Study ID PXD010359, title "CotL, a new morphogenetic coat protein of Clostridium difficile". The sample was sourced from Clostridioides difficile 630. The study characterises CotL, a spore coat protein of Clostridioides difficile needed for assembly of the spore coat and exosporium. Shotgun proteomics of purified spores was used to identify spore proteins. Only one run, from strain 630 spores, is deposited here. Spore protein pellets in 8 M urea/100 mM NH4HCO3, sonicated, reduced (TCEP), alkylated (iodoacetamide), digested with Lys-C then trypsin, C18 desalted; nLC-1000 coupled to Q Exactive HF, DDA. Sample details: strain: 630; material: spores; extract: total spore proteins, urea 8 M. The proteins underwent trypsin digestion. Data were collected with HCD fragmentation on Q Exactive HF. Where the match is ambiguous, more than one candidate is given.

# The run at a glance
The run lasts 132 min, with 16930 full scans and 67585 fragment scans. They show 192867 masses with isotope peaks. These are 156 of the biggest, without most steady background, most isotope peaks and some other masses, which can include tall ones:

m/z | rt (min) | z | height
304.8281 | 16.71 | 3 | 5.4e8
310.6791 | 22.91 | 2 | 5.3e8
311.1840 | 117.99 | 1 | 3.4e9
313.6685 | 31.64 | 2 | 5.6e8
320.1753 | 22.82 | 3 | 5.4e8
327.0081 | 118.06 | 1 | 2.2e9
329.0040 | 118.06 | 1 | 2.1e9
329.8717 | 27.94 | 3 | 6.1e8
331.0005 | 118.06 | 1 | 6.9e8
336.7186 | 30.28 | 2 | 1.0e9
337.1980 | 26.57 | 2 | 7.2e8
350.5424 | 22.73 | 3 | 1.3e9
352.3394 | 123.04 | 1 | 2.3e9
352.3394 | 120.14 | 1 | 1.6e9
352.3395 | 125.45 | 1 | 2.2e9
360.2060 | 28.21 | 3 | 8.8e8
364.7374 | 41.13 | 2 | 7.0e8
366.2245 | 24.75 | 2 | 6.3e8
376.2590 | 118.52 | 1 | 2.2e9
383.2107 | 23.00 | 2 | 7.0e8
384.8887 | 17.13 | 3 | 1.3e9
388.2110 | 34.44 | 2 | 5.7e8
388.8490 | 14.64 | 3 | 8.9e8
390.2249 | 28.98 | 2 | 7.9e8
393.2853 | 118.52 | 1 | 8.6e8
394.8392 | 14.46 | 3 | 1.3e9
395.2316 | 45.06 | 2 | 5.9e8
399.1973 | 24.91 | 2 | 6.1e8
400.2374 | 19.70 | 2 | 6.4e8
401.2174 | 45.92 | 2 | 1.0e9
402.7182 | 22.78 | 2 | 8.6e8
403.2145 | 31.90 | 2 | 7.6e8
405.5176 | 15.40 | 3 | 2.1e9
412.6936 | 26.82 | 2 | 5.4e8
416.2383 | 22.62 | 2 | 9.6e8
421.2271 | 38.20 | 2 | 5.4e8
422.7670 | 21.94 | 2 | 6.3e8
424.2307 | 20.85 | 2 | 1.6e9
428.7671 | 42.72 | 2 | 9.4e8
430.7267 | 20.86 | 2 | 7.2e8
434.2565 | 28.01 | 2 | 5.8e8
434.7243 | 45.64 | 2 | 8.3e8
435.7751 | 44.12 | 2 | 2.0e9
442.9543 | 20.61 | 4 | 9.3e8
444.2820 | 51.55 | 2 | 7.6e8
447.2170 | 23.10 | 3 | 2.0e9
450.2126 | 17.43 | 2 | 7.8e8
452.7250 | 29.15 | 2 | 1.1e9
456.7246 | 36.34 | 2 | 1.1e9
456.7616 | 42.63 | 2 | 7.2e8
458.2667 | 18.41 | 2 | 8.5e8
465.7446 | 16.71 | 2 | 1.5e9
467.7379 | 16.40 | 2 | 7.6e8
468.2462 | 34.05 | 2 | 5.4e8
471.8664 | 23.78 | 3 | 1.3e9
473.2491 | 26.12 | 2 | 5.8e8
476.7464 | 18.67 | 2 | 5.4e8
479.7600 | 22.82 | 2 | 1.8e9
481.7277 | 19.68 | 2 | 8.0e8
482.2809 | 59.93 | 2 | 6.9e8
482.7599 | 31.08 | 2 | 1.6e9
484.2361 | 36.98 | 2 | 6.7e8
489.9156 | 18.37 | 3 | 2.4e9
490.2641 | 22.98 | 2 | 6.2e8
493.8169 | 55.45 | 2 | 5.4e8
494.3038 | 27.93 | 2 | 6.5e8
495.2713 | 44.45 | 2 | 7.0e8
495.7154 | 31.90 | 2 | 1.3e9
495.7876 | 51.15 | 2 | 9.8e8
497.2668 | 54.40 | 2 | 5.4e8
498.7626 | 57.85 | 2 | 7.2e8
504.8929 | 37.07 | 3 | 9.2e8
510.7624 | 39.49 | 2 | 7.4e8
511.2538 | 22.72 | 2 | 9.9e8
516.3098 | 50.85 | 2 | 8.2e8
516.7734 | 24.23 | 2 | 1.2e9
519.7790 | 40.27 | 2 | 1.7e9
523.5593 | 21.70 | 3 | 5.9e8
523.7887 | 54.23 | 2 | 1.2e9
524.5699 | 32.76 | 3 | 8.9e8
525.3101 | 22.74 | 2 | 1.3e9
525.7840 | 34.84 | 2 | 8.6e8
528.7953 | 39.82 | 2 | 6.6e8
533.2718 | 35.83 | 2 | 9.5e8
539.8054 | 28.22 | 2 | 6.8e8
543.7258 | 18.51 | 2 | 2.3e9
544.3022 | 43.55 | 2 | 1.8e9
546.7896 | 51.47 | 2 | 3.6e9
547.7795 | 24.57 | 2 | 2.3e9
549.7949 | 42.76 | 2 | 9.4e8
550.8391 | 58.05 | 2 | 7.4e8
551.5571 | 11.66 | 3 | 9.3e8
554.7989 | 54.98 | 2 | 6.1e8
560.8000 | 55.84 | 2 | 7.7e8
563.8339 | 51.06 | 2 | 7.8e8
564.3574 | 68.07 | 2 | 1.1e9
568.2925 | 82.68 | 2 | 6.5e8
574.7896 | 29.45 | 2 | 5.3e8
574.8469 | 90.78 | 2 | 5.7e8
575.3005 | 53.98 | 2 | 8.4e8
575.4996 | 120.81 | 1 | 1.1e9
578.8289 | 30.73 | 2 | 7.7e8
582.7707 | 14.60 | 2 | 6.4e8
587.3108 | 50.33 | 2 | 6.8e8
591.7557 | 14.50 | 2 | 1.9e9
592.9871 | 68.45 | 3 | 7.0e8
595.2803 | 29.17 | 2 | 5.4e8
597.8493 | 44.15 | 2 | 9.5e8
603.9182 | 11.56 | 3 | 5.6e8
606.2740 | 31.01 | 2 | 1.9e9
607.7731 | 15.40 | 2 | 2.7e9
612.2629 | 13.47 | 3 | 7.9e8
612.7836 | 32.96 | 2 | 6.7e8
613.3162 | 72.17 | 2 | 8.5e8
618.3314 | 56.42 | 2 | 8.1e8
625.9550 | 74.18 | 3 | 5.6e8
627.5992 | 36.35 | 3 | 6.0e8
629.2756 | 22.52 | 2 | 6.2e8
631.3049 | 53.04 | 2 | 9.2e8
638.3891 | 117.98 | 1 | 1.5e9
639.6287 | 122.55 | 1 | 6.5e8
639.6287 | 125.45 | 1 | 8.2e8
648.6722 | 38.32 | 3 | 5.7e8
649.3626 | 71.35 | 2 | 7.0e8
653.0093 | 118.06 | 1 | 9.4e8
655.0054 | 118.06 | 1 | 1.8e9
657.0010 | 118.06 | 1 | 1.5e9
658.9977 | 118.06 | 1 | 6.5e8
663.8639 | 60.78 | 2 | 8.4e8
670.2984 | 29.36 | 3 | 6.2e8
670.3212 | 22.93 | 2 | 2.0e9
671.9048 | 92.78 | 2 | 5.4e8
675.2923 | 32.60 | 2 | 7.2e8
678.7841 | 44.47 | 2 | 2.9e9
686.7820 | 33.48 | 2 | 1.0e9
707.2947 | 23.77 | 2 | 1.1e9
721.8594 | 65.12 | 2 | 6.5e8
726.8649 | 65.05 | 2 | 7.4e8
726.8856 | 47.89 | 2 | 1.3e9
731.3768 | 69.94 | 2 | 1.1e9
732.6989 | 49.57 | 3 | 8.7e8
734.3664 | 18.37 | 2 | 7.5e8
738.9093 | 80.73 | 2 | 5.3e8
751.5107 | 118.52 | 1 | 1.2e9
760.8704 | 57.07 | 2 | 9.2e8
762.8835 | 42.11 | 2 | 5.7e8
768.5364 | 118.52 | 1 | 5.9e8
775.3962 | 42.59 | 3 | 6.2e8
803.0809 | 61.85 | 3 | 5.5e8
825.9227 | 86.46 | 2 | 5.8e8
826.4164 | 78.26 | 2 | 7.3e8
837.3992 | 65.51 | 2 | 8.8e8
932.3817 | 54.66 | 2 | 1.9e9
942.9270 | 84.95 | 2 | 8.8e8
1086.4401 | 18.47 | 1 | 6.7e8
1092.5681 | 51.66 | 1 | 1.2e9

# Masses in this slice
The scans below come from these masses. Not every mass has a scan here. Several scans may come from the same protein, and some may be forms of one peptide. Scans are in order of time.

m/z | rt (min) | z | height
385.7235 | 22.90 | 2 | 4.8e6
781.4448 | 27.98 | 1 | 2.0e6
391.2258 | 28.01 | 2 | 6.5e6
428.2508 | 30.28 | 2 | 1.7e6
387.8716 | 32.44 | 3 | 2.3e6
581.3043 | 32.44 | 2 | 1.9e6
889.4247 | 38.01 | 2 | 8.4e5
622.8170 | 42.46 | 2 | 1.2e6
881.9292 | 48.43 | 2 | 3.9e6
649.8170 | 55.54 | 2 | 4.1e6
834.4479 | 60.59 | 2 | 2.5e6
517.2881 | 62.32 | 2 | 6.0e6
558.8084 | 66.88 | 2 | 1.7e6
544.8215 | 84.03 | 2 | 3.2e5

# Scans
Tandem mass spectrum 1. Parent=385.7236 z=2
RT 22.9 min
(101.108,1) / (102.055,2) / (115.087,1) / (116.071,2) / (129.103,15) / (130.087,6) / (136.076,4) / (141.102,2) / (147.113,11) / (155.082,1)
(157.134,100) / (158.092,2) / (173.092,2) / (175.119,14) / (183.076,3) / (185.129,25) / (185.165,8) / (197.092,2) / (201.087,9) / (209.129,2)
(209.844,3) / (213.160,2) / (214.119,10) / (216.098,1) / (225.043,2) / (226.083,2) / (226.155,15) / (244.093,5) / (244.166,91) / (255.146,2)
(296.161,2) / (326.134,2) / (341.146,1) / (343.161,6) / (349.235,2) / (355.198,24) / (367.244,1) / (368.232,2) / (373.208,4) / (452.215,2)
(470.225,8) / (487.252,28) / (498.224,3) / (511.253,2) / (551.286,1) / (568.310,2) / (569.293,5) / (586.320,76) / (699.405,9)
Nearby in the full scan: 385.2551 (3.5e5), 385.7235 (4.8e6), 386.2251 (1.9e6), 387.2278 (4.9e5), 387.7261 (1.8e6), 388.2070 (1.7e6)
Peptide call: ALVNEPK
How sure: 99%
Not ruled out: n/a
Fragment annotation: {"147.113": "y1", "244.166": "y2", "373.208": "y3", "487.252": "y4", "586.320": "y5", "699.405": "y6", "185.129": "b2", "129.103": "y1-H2O", "130.087": "y1-NH3", "226.155": "y2-H2O", "355.198": "y3-H2O", "470.225": "y4-NH3", "568.310": "y5-H2O", "569.293": "y5-NH3", "157.134": "a2", "185.165": "internal LV-CO", "213.160": "internal LV", "214.119": "internal VN", "216.098": "internal NE-CO", "226.083": "internal NE-H2O", "244.093": "internal NE", "341.146": "internal NEP", "343.161": "internal VNE", "101.108": "K immonium", "102.055": "E immonium"}

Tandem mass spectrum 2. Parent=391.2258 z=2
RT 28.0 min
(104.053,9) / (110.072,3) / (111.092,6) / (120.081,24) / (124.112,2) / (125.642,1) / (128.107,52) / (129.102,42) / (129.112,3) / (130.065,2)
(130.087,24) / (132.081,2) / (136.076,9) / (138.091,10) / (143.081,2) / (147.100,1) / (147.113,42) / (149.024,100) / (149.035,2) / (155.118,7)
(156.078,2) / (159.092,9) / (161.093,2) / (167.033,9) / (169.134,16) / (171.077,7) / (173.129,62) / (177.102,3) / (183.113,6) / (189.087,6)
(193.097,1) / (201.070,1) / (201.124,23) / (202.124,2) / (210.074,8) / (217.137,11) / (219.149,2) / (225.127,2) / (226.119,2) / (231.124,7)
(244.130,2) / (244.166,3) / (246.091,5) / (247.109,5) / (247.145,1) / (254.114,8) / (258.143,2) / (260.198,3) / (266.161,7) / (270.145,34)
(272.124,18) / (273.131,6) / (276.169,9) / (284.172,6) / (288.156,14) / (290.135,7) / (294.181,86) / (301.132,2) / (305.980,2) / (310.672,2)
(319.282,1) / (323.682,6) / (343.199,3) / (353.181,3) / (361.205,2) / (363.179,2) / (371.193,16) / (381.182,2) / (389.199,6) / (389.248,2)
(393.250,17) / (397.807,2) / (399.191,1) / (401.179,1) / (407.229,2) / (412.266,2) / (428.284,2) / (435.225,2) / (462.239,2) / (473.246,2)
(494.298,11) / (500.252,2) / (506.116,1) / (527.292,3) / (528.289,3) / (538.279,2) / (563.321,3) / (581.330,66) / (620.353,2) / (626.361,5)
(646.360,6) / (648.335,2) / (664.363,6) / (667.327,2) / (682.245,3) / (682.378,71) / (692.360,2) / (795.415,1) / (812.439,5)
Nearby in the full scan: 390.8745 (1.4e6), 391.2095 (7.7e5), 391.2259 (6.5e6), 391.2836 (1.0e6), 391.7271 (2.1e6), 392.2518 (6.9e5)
Peptide call: VTSTVFK
How sure: 99%
Not ruled out: n/a
Fragment annotation: {"147.113": "y1", "294.181": "y2", "393.250": "y3", "494.298": "y4", "581.330": "y5", "682.378": "y6", "201.124": "b2", "288.156": "b3", "389.199": "b4", "129.102": "y1-H2O", "130.087": "y1-NH3", "276.169": "y2-H2O", "563.321": "y5-H2O", "664.363": "y6-H2O", "183.113": "b2-H2O", "270.145": "b3-H2O", "371.193": "b4-H2O", "173.129": "a2", "161.093": "internal TS-CO", "171.077": "internal TS-H2O", "189.087": "internal TS", "219.149": "internal VF-CO", "247.145": "internal VF", "272.124": "internal TST-H2O", "290.135": "internal TST", "435.225": "internal STVF", "120.081": "F immonium"}
Probable second peptide in the scan: LMNWVDKHK/3 at m/z 390.87, with y2 284.172, y3 412.266, y4 527.292, y5 626.361, y6 812.439

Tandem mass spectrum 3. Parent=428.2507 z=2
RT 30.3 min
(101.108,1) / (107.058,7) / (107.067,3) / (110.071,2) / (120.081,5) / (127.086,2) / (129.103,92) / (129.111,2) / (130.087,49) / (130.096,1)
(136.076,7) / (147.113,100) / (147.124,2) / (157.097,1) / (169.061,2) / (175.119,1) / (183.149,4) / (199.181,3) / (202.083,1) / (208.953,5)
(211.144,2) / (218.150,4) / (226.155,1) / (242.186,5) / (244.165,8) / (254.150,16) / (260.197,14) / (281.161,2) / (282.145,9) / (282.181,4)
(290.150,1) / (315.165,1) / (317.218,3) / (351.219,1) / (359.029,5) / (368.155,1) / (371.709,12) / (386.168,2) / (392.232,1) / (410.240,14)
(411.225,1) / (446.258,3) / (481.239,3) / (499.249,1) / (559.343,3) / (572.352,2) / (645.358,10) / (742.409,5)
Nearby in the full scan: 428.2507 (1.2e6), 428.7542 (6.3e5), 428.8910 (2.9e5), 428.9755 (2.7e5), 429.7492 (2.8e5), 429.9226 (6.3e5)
Peptide call: LPSNSLPK
How sure: 70%
Not ruled out: n/a
Fragment annotation: {"147.113": "y1", "244.165": "y2", "645.358": "y6", "742.409": "y7", "371.709": "y7²⁺", "211.144": "b2", "499.249": "b5", "129.103": "y1-H2O", "130.087": "y1-NH3", "226.155": "y2-H2O", "481.239": "b5-H2O", "183.149": "a2", "202.083": "internal SN", "315.165": "internal NSL", "386.168": "internal PSNS", "101.108": "K immonium"}

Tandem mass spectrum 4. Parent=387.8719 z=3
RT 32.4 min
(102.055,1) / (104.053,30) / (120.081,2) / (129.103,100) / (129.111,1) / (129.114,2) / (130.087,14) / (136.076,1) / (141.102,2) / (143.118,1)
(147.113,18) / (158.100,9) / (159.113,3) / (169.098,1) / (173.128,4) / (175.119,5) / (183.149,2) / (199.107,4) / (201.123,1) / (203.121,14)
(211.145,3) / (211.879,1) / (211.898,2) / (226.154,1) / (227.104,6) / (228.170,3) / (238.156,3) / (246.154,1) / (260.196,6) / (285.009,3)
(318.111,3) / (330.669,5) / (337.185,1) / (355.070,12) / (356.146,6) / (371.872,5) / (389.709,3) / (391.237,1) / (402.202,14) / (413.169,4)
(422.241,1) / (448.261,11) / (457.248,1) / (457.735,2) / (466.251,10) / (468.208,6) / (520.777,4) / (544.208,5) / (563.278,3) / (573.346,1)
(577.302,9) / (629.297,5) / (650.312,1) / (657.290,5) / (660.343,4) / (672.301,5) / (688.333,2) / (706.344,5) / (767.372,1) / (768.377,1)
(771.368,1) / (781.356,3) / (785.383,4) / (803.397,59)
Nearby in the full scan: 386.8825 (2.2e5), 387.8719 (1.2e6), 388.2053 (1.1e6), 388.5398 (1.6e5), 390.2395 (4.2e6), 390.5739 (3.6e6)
Peptide call: MVKPEEGMLK
How sure: 99%
Not ruled out: n/a
Fragment annotation: {"147.113": "y1", "260.196": "y2", "391.237": "y3", "448.261": "y4", "577.302": "y5", "706.344": "y6", "803.397": "y7", "402.202": "y7²⁺", "466.251": "y8²⁺", "771.368": "b7", "129.103": "y1-H2O", "130.087": "y1-NH3", "688.333": "y6-H2O", "785.383": "y7-H2O", "457.248": "y8-H2O²⁺", "457.735": "y8-NH3²⁺", "203.121": "a2", "199.107": "internal PE-CO", "226.154": "internal KP", "227.104": "internal PE", "228.170": "internal VK", "318.111": "internal EGM", "356.146": "internal PEE", "413.169": "internal PEEG", "544.208": "internal PEEGM", "657.290": "internal PEEGML", "102.055": "E immonium", "104.053": "M immonium"}

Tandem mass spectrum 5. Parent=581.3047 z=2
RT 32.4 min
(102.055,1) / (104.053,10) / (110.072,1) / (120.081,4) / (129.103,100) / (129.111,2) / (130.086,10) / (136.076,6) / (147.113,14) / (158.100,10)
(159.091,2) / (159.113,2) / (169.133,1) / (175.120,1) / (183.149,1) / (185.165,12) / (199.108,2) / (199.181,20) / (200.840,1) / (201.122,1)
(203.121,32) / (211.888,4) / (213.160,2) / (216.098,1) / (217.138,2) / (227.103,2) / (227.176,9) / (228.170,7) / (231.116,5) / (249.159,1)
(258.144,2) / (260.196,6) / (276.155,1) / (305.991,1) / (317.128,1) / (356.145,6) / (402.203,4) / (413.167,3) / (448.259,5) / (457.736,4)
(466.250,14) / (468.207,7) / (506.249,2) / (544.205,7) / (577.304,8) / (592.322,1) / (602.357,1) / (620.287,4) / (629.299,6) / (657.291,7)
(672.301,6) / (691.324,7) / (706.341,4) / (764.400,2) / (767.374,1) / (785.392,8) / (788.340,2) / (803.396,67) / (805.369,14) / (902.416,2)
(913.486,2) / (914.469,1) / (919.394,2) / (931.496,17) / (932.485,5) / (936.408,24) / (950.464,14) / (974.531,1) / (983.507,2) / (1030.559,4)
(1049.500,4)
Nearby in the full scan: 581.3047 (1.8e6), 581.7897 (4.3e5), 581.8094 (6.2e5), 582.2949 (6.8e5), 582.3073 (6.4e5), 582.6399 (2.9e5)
Same neutral mass as scan 4, at another charge and at about the same time. Recurring here: scan 4's y1, y2, y4, y5, y6, y7, y7²⁺ and y8²⁺.
Peptide call: MVKPEEGMLK
How sure: 99%
Not ruled out: n/a
Fragment annotation: {"147.113": "y1", "260.196": "y2", "448.259": "y4", "577.304": "y5", "706.341": "y6", "803.396": "y7", "402.203": "y7²⁺", "931.496": "y8", "466.250": "y8²⁺", "1030.559": "y9", "231.116": "b2", "902.416": "b8", "129.103": "y1-H2O", "130.086": "y1-NH3", "785.392": "y7-H2O", "913.486": "y8-H2O", "914.469": "y8-NH3", "457.736": "y8-NH3²⁺", "203.121": "a2", "356.145": "internal PEE", "413.167": "internal PEEG", "544.205": "internal PEEGM", "657.291": "internal PEEGML", "102.055": "E immonium", "104.053": "M immonium"}
Probable second peptide in the scan: LLMNANTEEK/2 at m/z 581.79, with b2 227.176, y2 276.155, y4 506.249, y5 620.287, y6 691.324, y7 805.369, y8 936.408, y9 1049.500

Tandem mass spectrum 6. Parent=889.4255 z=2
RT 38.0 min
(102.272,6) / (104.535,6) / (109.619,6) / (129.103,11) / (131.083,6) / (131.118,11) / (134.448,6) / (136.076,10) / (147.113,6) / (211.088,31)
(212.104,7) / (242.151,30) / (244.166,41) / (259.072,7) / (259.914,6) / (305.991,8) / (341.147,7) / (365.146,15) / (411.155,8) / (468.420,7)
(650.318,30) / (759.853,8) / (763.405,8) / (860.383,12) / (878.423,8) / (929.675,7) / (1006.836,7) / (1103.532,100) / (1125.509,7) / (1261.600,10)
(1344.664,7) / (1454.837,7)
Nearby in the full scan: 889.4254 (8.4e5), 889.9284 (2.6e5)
Peptide call: IQQM[Oxidation]GTPQDIYNEPK
How sure: 99%
Not ruled out: n/a
Fragment annotation: {"147.113": "y1", "244.166": "y2", "650.318": "y5", "763.405": "y6", "878.423": "y7", "1103.532": "y9", "1261.600": "y11", "242.151": "b2", "129.103": "y1-H2O", "759.853": "y13-H2O²⁺", "341.147": "internal PQD", "136.076": "Y immonium"}

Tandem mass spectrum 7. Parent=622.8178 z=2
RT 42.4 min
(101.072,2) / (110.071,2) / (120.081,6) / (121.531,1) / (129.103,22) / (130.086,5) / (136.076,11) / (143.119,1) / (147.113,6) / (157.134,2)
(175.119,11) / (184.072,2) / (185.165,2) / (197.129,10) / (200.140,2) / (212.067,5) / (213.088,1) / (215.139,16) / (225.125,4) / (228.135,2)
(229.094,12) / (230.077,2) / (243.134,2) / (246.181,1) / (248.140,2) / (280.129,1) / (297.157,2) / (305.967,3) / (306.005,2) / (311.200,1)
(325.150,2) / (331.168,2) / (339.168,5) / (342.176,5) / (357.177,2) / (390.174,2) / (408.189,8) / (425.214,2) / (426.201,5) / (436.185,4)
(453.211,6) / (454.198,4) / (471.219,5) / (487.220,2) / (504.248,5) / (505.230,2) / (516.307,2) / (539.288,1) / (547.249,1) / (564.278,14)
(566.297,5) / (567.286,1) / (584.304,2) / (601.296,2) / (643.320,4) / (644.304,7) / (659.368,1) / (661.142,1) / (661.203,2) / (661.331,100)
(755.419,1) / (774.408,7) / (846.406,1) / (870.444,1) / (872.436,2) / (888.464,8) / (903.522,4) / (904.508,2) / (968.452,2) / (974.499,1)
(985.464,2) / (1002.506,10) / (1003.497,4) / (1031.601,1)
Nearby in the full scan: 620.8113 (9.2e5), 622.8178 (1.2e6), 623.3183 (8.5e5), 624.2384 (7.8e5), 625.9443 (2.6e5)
Peptide call: EINNLPPYER
How sure: 99%
Not ruled out: n/a
Fragment annotation: {"175.119": "y1", "564.278": "y4", "661.331": "y5", "331.168": "y5²⁺", "774.408": "y6", "888.464": "y7", "1002.506": "y8", "243.134": "b2", "357.177": "b3", "471.219": "b4", "584.304": "b5", "547.249": "y4-NH3", "643.320": "y5-H2O", "644.304": "y5-NH3", "870.444": "y7-H2O", "225.125": "b2-H2O", "339.168": "b3-H2O", "453.211": "b4-H2O", "454.198": "b4-NH3", "566.297": "b5-H2O", "215.139": "a2", "200.140": "internal IN-CO", "228.135": "internal IN", "229.094": "internal NN", "342.176": "internal INN", "487.220": "internal PPYE", "136.076": "Y immonium"}

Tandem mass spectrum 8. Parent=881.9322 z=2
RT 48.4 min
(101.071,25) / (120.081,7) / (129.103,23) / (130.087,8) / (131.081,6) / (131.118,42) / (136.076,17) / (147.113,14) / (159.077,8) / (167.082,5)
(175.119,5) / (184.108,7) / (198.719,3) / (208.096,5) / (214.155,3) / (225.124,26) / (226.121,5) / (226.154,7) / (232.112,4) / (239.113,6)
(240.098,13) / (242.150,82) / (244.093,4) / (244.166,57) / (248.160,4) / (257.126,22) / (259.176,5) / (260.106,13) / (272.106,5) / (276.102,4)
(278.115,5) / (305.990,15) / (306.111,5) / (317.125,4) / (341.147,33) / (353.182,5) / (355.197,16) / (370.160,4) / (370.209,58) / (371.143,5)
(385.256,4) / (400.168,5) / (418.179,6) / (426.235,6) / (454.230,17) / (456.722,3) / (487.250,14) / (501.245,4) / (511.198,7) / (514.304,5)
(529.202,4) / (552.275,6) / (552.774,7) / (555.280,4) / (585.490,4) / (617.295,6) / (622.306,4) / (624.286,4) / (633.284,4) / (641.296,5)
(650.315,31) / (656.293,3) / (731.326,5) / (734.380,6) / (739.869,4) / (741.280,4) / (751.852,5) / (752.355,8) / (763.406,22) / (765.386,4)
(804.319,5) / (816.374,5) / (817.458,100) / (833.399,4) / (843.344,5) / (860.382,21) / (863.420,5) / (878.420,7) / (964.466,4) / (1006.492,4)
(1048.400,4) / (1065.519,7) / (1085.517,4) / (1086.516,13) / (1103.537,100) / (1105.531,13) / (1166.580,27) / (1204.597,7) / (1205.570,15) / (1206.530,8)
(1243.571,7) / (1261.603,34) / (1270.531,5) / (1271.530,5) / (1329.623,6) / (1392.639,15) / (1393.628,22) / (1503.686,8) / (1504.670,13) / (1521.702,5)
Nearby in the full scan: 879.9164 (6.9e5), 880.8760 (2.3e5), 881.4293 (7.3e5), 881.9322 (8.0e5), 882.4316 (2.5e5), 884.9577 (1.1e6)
Peptide call: IQQMGTPQDIYNEPK as its M+1 isotope
How sure: 99%
Not ruled out: n/a
Fragment annotation: {"147.113": "y1", "244.166": "y2", "487.250": "y4", "650.315": "y5", "763.406": "y6", "878.420": "y7", "1006.492": "y8", "1103.537": "y9", "552.275": "y9²⁺", "1204.597": "y10", "1261.603": "y11", "1392.639": "y12", "242.150": "b2", "370.209": "b3", "501.245": "b4", "129.103": "y1-H2O", "130.087": "y1-NH3", "226.154": "y2-H2O", "355.197": "y3-H2O", "633.284": "y5-NH3", "1085.517": "y9-H2O", "1086.516": "y9-NH3", "622.306": "y11-H2O²⁺", "1503.686": "y13-NH3", "751.852": "y13-H2O²⁺", "752.355": "y13-NH3²⁺", "816.374": "y14-NH3²⁺", "225.124": "b2-NH3", "353.182": "b3-NH3", "641.296": "b6-H2O", "214.155": "a2", "131.081": "internal GT-CO", "159.077": "internal GT", "226.121": "internal PQ", "232.112": "internal QM-CO", "244.093": "internal QD", "257.126": "internal QQ", "260.106": "internal QM", "278.115": "internal YN", "341.147": "internal PQD", "418.179": "internal QMGT", "454.230": "internal PQDI", "617.295": "internal PQDIY", "101.071": "Q immonium", "136.076": "Y immonium", "552.774": "y9²⁺ 13C"}

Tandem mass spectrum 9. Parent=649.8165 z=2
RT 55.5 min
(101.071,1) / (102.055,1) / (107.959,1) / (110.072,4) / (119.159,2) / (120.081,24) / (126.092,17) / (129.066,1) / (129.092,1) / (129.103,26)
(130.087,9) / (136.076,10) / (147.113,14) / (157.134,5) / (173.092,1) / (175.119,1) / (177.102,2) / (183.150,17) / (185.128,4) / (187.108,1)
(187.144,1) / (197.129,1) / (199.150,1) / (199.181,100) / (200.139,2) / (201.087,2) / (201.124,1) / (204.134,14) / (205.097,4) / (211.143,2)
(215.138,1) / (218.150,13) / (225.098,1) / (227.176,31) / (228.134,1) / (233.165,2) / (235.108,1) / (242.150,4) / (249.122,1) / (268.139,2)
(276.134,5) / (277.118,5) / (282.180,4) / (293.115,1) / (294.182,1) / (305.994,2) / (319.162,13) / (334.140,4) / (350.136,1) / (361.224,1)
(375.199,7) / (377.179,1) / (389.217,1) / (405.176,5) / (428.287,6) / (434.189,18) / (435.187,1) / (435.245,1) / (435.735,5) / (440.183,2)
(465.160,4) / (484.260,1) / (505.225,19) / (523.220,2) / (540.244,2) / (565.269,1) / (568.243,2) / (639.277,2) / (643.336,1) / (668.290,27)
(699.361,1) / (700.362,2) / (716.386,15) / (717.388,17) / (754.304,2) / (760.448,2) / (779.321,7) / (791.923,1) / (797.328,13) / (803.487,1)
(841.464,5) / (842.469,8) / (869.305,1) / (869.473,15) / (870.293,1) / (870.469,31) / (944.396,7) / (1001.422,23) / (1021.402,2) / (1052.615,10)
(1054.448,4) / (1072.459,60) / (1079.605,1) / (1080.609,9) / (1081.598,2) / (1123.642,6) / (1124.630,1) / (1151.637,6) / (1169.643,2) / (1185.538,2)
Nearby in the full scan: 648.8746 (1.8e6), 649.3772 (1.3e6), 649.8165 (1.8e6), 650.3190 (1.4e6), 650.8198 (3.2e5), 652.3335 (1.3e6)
Peptide call: IIAGFEYADDGK
How sure: 99%
Not ruled out: n/a
Fragment annotation: {"147.113": "y1", "204.134": "y2", "319.162": "y3", "434.189": "y4", "505.225": "y5", "668.290": "y6", "797.328": "y7", "944.396": "y8", "1001.422": "y9", "1072.459": "y10", "1185.538": "y11", "227.176": "b2", "129.103": "y1-H2O", "130.087": "y1-NH3", "187.108": "y2-NH3", "779.321": "y7-H2O", "1054.448": "y10-H2O", "199.181": "a2", "101.071": "internal AG-CO", "129.066": "internal AG", "157.134": "internal IA-CO", "177.102": "internal GF-CO", "185.128": "internal IA", "205.097": "internal GF", "235.108": "internal YA", "242.150": "internal IAG", "249.122": "internal FE-CO", "276.134": "internal AGF", "277.118": "internal FE", "293.115": "internal EY", "334.140": "internal GFE", "350.136": "internal YAD", "389.217": "internal IAGF", "405.176": "internal AGFE", "440.183": "internal FEY", "465.160": "internal YADD", "102.055": "E immonium", "120.081": "F immonium", "136.076": "Y immonium"}

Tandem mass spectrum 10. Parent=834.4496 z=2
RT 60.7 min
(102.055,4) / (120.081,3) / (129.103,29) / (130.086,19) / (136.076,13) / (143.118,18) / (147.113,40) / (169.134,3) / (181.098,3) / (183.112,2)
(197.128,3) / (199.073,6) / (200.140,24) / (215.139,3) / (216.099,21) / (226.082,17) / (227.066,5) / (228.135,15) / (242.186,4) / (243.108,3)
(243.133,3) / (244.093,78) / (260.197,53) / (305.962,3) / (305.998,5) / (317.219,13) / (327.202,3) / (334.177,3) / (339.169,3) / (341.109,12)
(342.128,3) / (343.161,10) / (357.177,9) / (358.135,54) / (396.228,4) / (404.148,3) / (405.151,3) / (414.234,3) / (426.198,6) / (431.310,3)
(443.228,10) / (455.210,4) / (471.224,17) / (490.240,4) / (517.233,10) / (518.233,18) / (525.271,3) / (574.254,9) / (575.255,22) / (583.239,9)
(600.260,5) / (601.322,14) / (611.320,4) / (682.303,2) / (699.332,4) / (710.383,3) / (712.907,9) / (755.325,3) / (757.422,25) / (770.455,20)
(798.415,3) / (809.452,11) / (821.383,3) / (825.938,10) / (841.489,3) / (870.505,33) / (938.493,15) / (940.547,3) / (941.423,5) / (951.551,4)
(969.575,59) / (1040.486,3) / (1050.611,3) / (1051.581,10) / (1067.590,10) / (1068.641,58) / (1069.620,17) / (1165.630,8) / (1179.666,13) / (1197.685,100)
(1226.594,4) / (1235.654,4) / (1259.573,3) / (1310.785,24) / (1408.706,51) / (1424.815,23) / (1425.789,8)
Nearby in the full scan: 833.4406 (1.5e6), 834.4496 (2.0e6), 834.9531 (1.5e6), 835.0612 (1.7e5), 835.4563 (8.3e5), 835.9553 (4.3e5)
Peptide call: NENIEVVIRPEDIK
How sure: 99%
Not ruled out: n/a
Fragment annotation: {"147.113": "y1", "260.197": "y2", "601.322": "y5", "757.422": "y6", "870.505": "y7", "969.575": "y8", "1068.641": "y9", "1197.685": "y10", "1424.815": "y12", "712.907": "y12²⁺", "244.093": "b2", "358.135": "b3", "471.224": "b4", "600.260": "b5", "699.332": "b6", "1067.590": "b9", "1408.706": "b12", "129.103": "y1-H2O", "130.086": "y1-NH3", "242.186": "y2-H2O", "1179.666": "y10-H2O", "226.082": "b2-H2O", "227.066": "b2-NH3", "341.109": "b3-NH3", "583.239": "b5-NH3", "682.303": "b6-NH3", "216.099": "a2", "443.228": "a4", "825.938": "prec-NH3²⁺", "200.140": "internal NI-CO", "215.139": "internal IE-CO", "228.135": "internal NI", "243.133": "internal IE", "339.169": "internal ENI-H2O", "342.128": "internal PED", "357.177": "internal ENI", "102.055": "E immonium"}

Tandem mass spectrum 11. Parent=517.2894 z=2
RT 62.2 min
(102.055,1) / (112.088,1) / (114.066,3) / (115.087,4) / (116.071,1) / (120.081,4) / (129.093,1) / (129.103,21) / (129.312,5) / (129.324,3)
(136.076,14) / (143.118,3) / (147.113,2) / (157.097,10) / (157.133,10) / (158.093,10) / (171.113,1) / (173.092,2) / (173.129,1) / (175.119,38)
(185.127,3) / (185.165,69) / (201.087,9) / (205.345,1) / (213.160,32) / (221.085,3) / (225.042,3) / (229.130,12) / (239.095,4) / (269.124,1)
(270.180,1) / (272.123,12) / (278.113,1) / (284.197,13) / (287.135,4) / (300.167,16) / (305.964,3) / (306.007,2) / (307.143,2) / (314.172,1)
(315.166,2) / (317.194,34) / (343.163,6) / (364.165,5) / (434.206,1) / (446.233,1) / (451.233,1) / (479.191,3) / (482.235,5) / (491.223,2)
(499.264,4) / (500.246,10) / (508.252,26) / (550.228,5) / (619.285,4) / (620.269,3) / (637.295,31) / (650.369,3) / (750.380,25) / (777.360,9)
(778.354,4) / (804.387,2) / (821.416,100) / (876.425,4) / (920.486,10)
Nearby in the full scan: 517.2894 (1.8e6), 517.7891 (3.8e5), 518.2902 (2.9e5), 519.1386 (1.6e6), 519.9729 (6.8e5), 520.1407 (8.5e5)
Peptide call: LVALEGFER
How sure: 99%
Not ruled out: n/a
Fragment annotation: {"175.119": "y1", "451.233": "y3", "508.252": "y4", "637.295": "y5", "750.380": "y6", "821.416": "y7", "920.486": "y8", "213.160": "b2", "284.197": "b3", "158.093": "y1-NH3", "287.135": "y2-NH3", "434.206": "y3-NH3", "491.223": "y4-NH3", "619.285": "y5-H2O", "620.269": "y5-NH3", "804.387": "y7-NH3", "185.165": "a2", "143.118": "internal VA-CO", "157.133": "internal AL-CO", "171.113": "internal VA", "185.127": "internal AL", "314.172": "internal ALE", "102.055": "E immonium", "112.088": "R-NH3 immonium", "120.081": "F immonium"}

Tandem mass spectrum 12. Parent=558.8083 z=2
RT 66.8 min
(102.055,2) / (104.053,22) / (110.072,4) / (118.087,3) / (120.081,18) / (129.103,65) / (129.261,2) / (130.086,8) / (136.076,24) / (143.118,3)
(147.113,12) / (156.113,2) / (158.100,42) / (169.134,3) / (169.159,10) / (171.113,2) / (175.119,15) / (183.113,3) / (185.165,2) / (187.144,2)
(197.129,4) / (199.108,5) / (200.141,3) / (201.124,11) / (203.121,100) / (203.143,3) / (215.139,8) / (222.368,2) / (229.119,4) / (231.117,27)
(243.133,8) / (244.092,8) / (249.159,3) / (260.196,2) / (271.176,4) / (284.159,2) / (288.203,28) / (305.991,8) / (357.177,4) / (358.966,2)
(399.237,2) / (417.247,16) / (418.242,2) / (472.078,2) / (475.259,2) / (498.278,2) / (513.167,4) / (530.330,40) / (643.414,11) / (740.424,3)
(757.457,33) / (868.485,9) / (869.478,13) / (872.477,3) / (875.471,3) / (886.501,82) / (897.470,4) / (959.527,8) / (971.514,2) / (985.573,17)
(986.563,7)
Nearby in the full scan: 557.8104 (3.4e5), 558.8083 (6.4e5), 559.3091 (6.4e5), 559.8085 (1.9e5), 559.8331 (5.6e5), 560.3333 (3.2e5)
Peptide call: MVENIIELR
How sure: 99%
Not ruled out: n/a
Fragment annotation: {"175.119": "y1", "288.203": "y2", "417.247": "y3", "530.330": "y4", "643.414": "y5", "757.457": "y6", "886.501": "y7", "985.573": "y8", "231.117": "b2", "271.176": "y2-NH3", "399.237": "y3-H2O", "740.424": "y6-NH3", "868.485": "y7-H2O", "869.478": "y7-NH3", "203.121": "a2", "201.124": "internal VE-CO", "215.139": "internal IE-CO", "229.119": "internal VE", "243.133": "internal IE", "244.092": "internal EN", "357.177": "internal ENI", "102.055": "E immonium", "104.053": "M immonium"}

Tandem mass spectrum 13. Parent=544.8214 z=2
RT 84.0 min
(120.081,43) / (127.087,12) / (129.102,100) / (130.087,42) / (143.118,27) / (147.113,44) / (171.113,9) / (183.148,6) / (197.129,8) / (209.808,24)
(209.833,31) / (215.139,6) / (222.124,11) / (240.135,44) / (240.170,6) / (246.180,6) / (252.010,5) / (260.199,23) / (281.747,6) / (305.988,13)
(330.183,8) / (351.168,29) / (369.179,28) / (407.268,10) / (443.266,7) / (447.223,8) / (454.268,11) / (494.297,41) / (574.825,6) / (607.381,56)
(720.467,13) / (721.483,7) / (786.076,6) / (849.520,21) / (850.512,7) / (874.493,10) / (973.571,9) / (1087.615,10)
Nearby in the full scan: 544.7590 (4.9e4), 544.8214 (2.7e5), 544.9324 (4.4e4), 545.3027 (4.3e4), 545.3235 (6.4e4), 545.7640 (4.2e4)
Peptide call: [Gln->pyro-Glu]-QKEILSFLK
How sure: 99%
Not ruled out: n/a
Fragment annotation: {"147.113": "y1", "260.199": "y2", "407.268": "y3", "494.297": "y4", "607.381": "y5", "720.467": "y6", "849.520": "y7", "240.135": "b2", "369.179": "b3", "129.102": "y1-H2O", "130.087": "y1-NH3", "222.124": "b2-H2O", "351.168": "b3-H2O", "120.081": "F immonium"}

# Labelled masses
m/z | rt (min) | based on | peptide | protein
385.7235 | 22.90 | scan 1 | ALVNEPK | potA
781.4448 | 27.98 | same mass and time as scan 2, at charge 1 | VTSTVFK | potA
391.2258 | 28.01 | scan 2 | VTSTVFK | potA
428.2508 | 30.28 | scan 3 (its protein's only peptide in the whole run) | LPSNSLPK (uncertain) | Ribonuclease (Q18BL1), if the peptide is right (rests on one peptide)
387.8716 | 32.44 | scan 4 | MVKPEEGMLK | potA
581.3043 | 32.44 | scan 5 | MVKPEEGMLK | potA
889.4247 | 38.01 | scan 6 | IQQM[Oxidation]GTPQDIYNEPK | potA
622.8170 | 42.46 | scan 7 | EINNLPPYER | potA
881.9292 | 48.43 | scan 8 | IQQMGTPQDIYNEPK as its M+1 isotope | potA
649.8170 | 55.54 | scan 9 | IIAGFEYADDGK | potA
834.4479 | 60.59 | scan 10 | NENIEVVIRPEDIK | potA
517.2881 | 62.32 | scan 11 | LVALEGFER | potA
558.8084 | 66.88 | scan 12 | MVENIIELR | potA
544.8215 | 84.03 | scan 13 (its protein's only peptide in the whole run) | [Gln->pyro-Glu]-QKEILSFLK | priA (rests on one peptide)

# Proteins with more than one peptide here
- Scans 1, 2, 4, 5, 6, 7, 8, 9, 10, 11 and 12: 9 peptides of Spermidine/putrescine import ATP-binding protein PotA (potA, Q18AM3). These scans cover residues 1-9, 50-61, 68-77, 122-130, 149-155, 214-228, 269-292 and 295-301 of its 347 residues.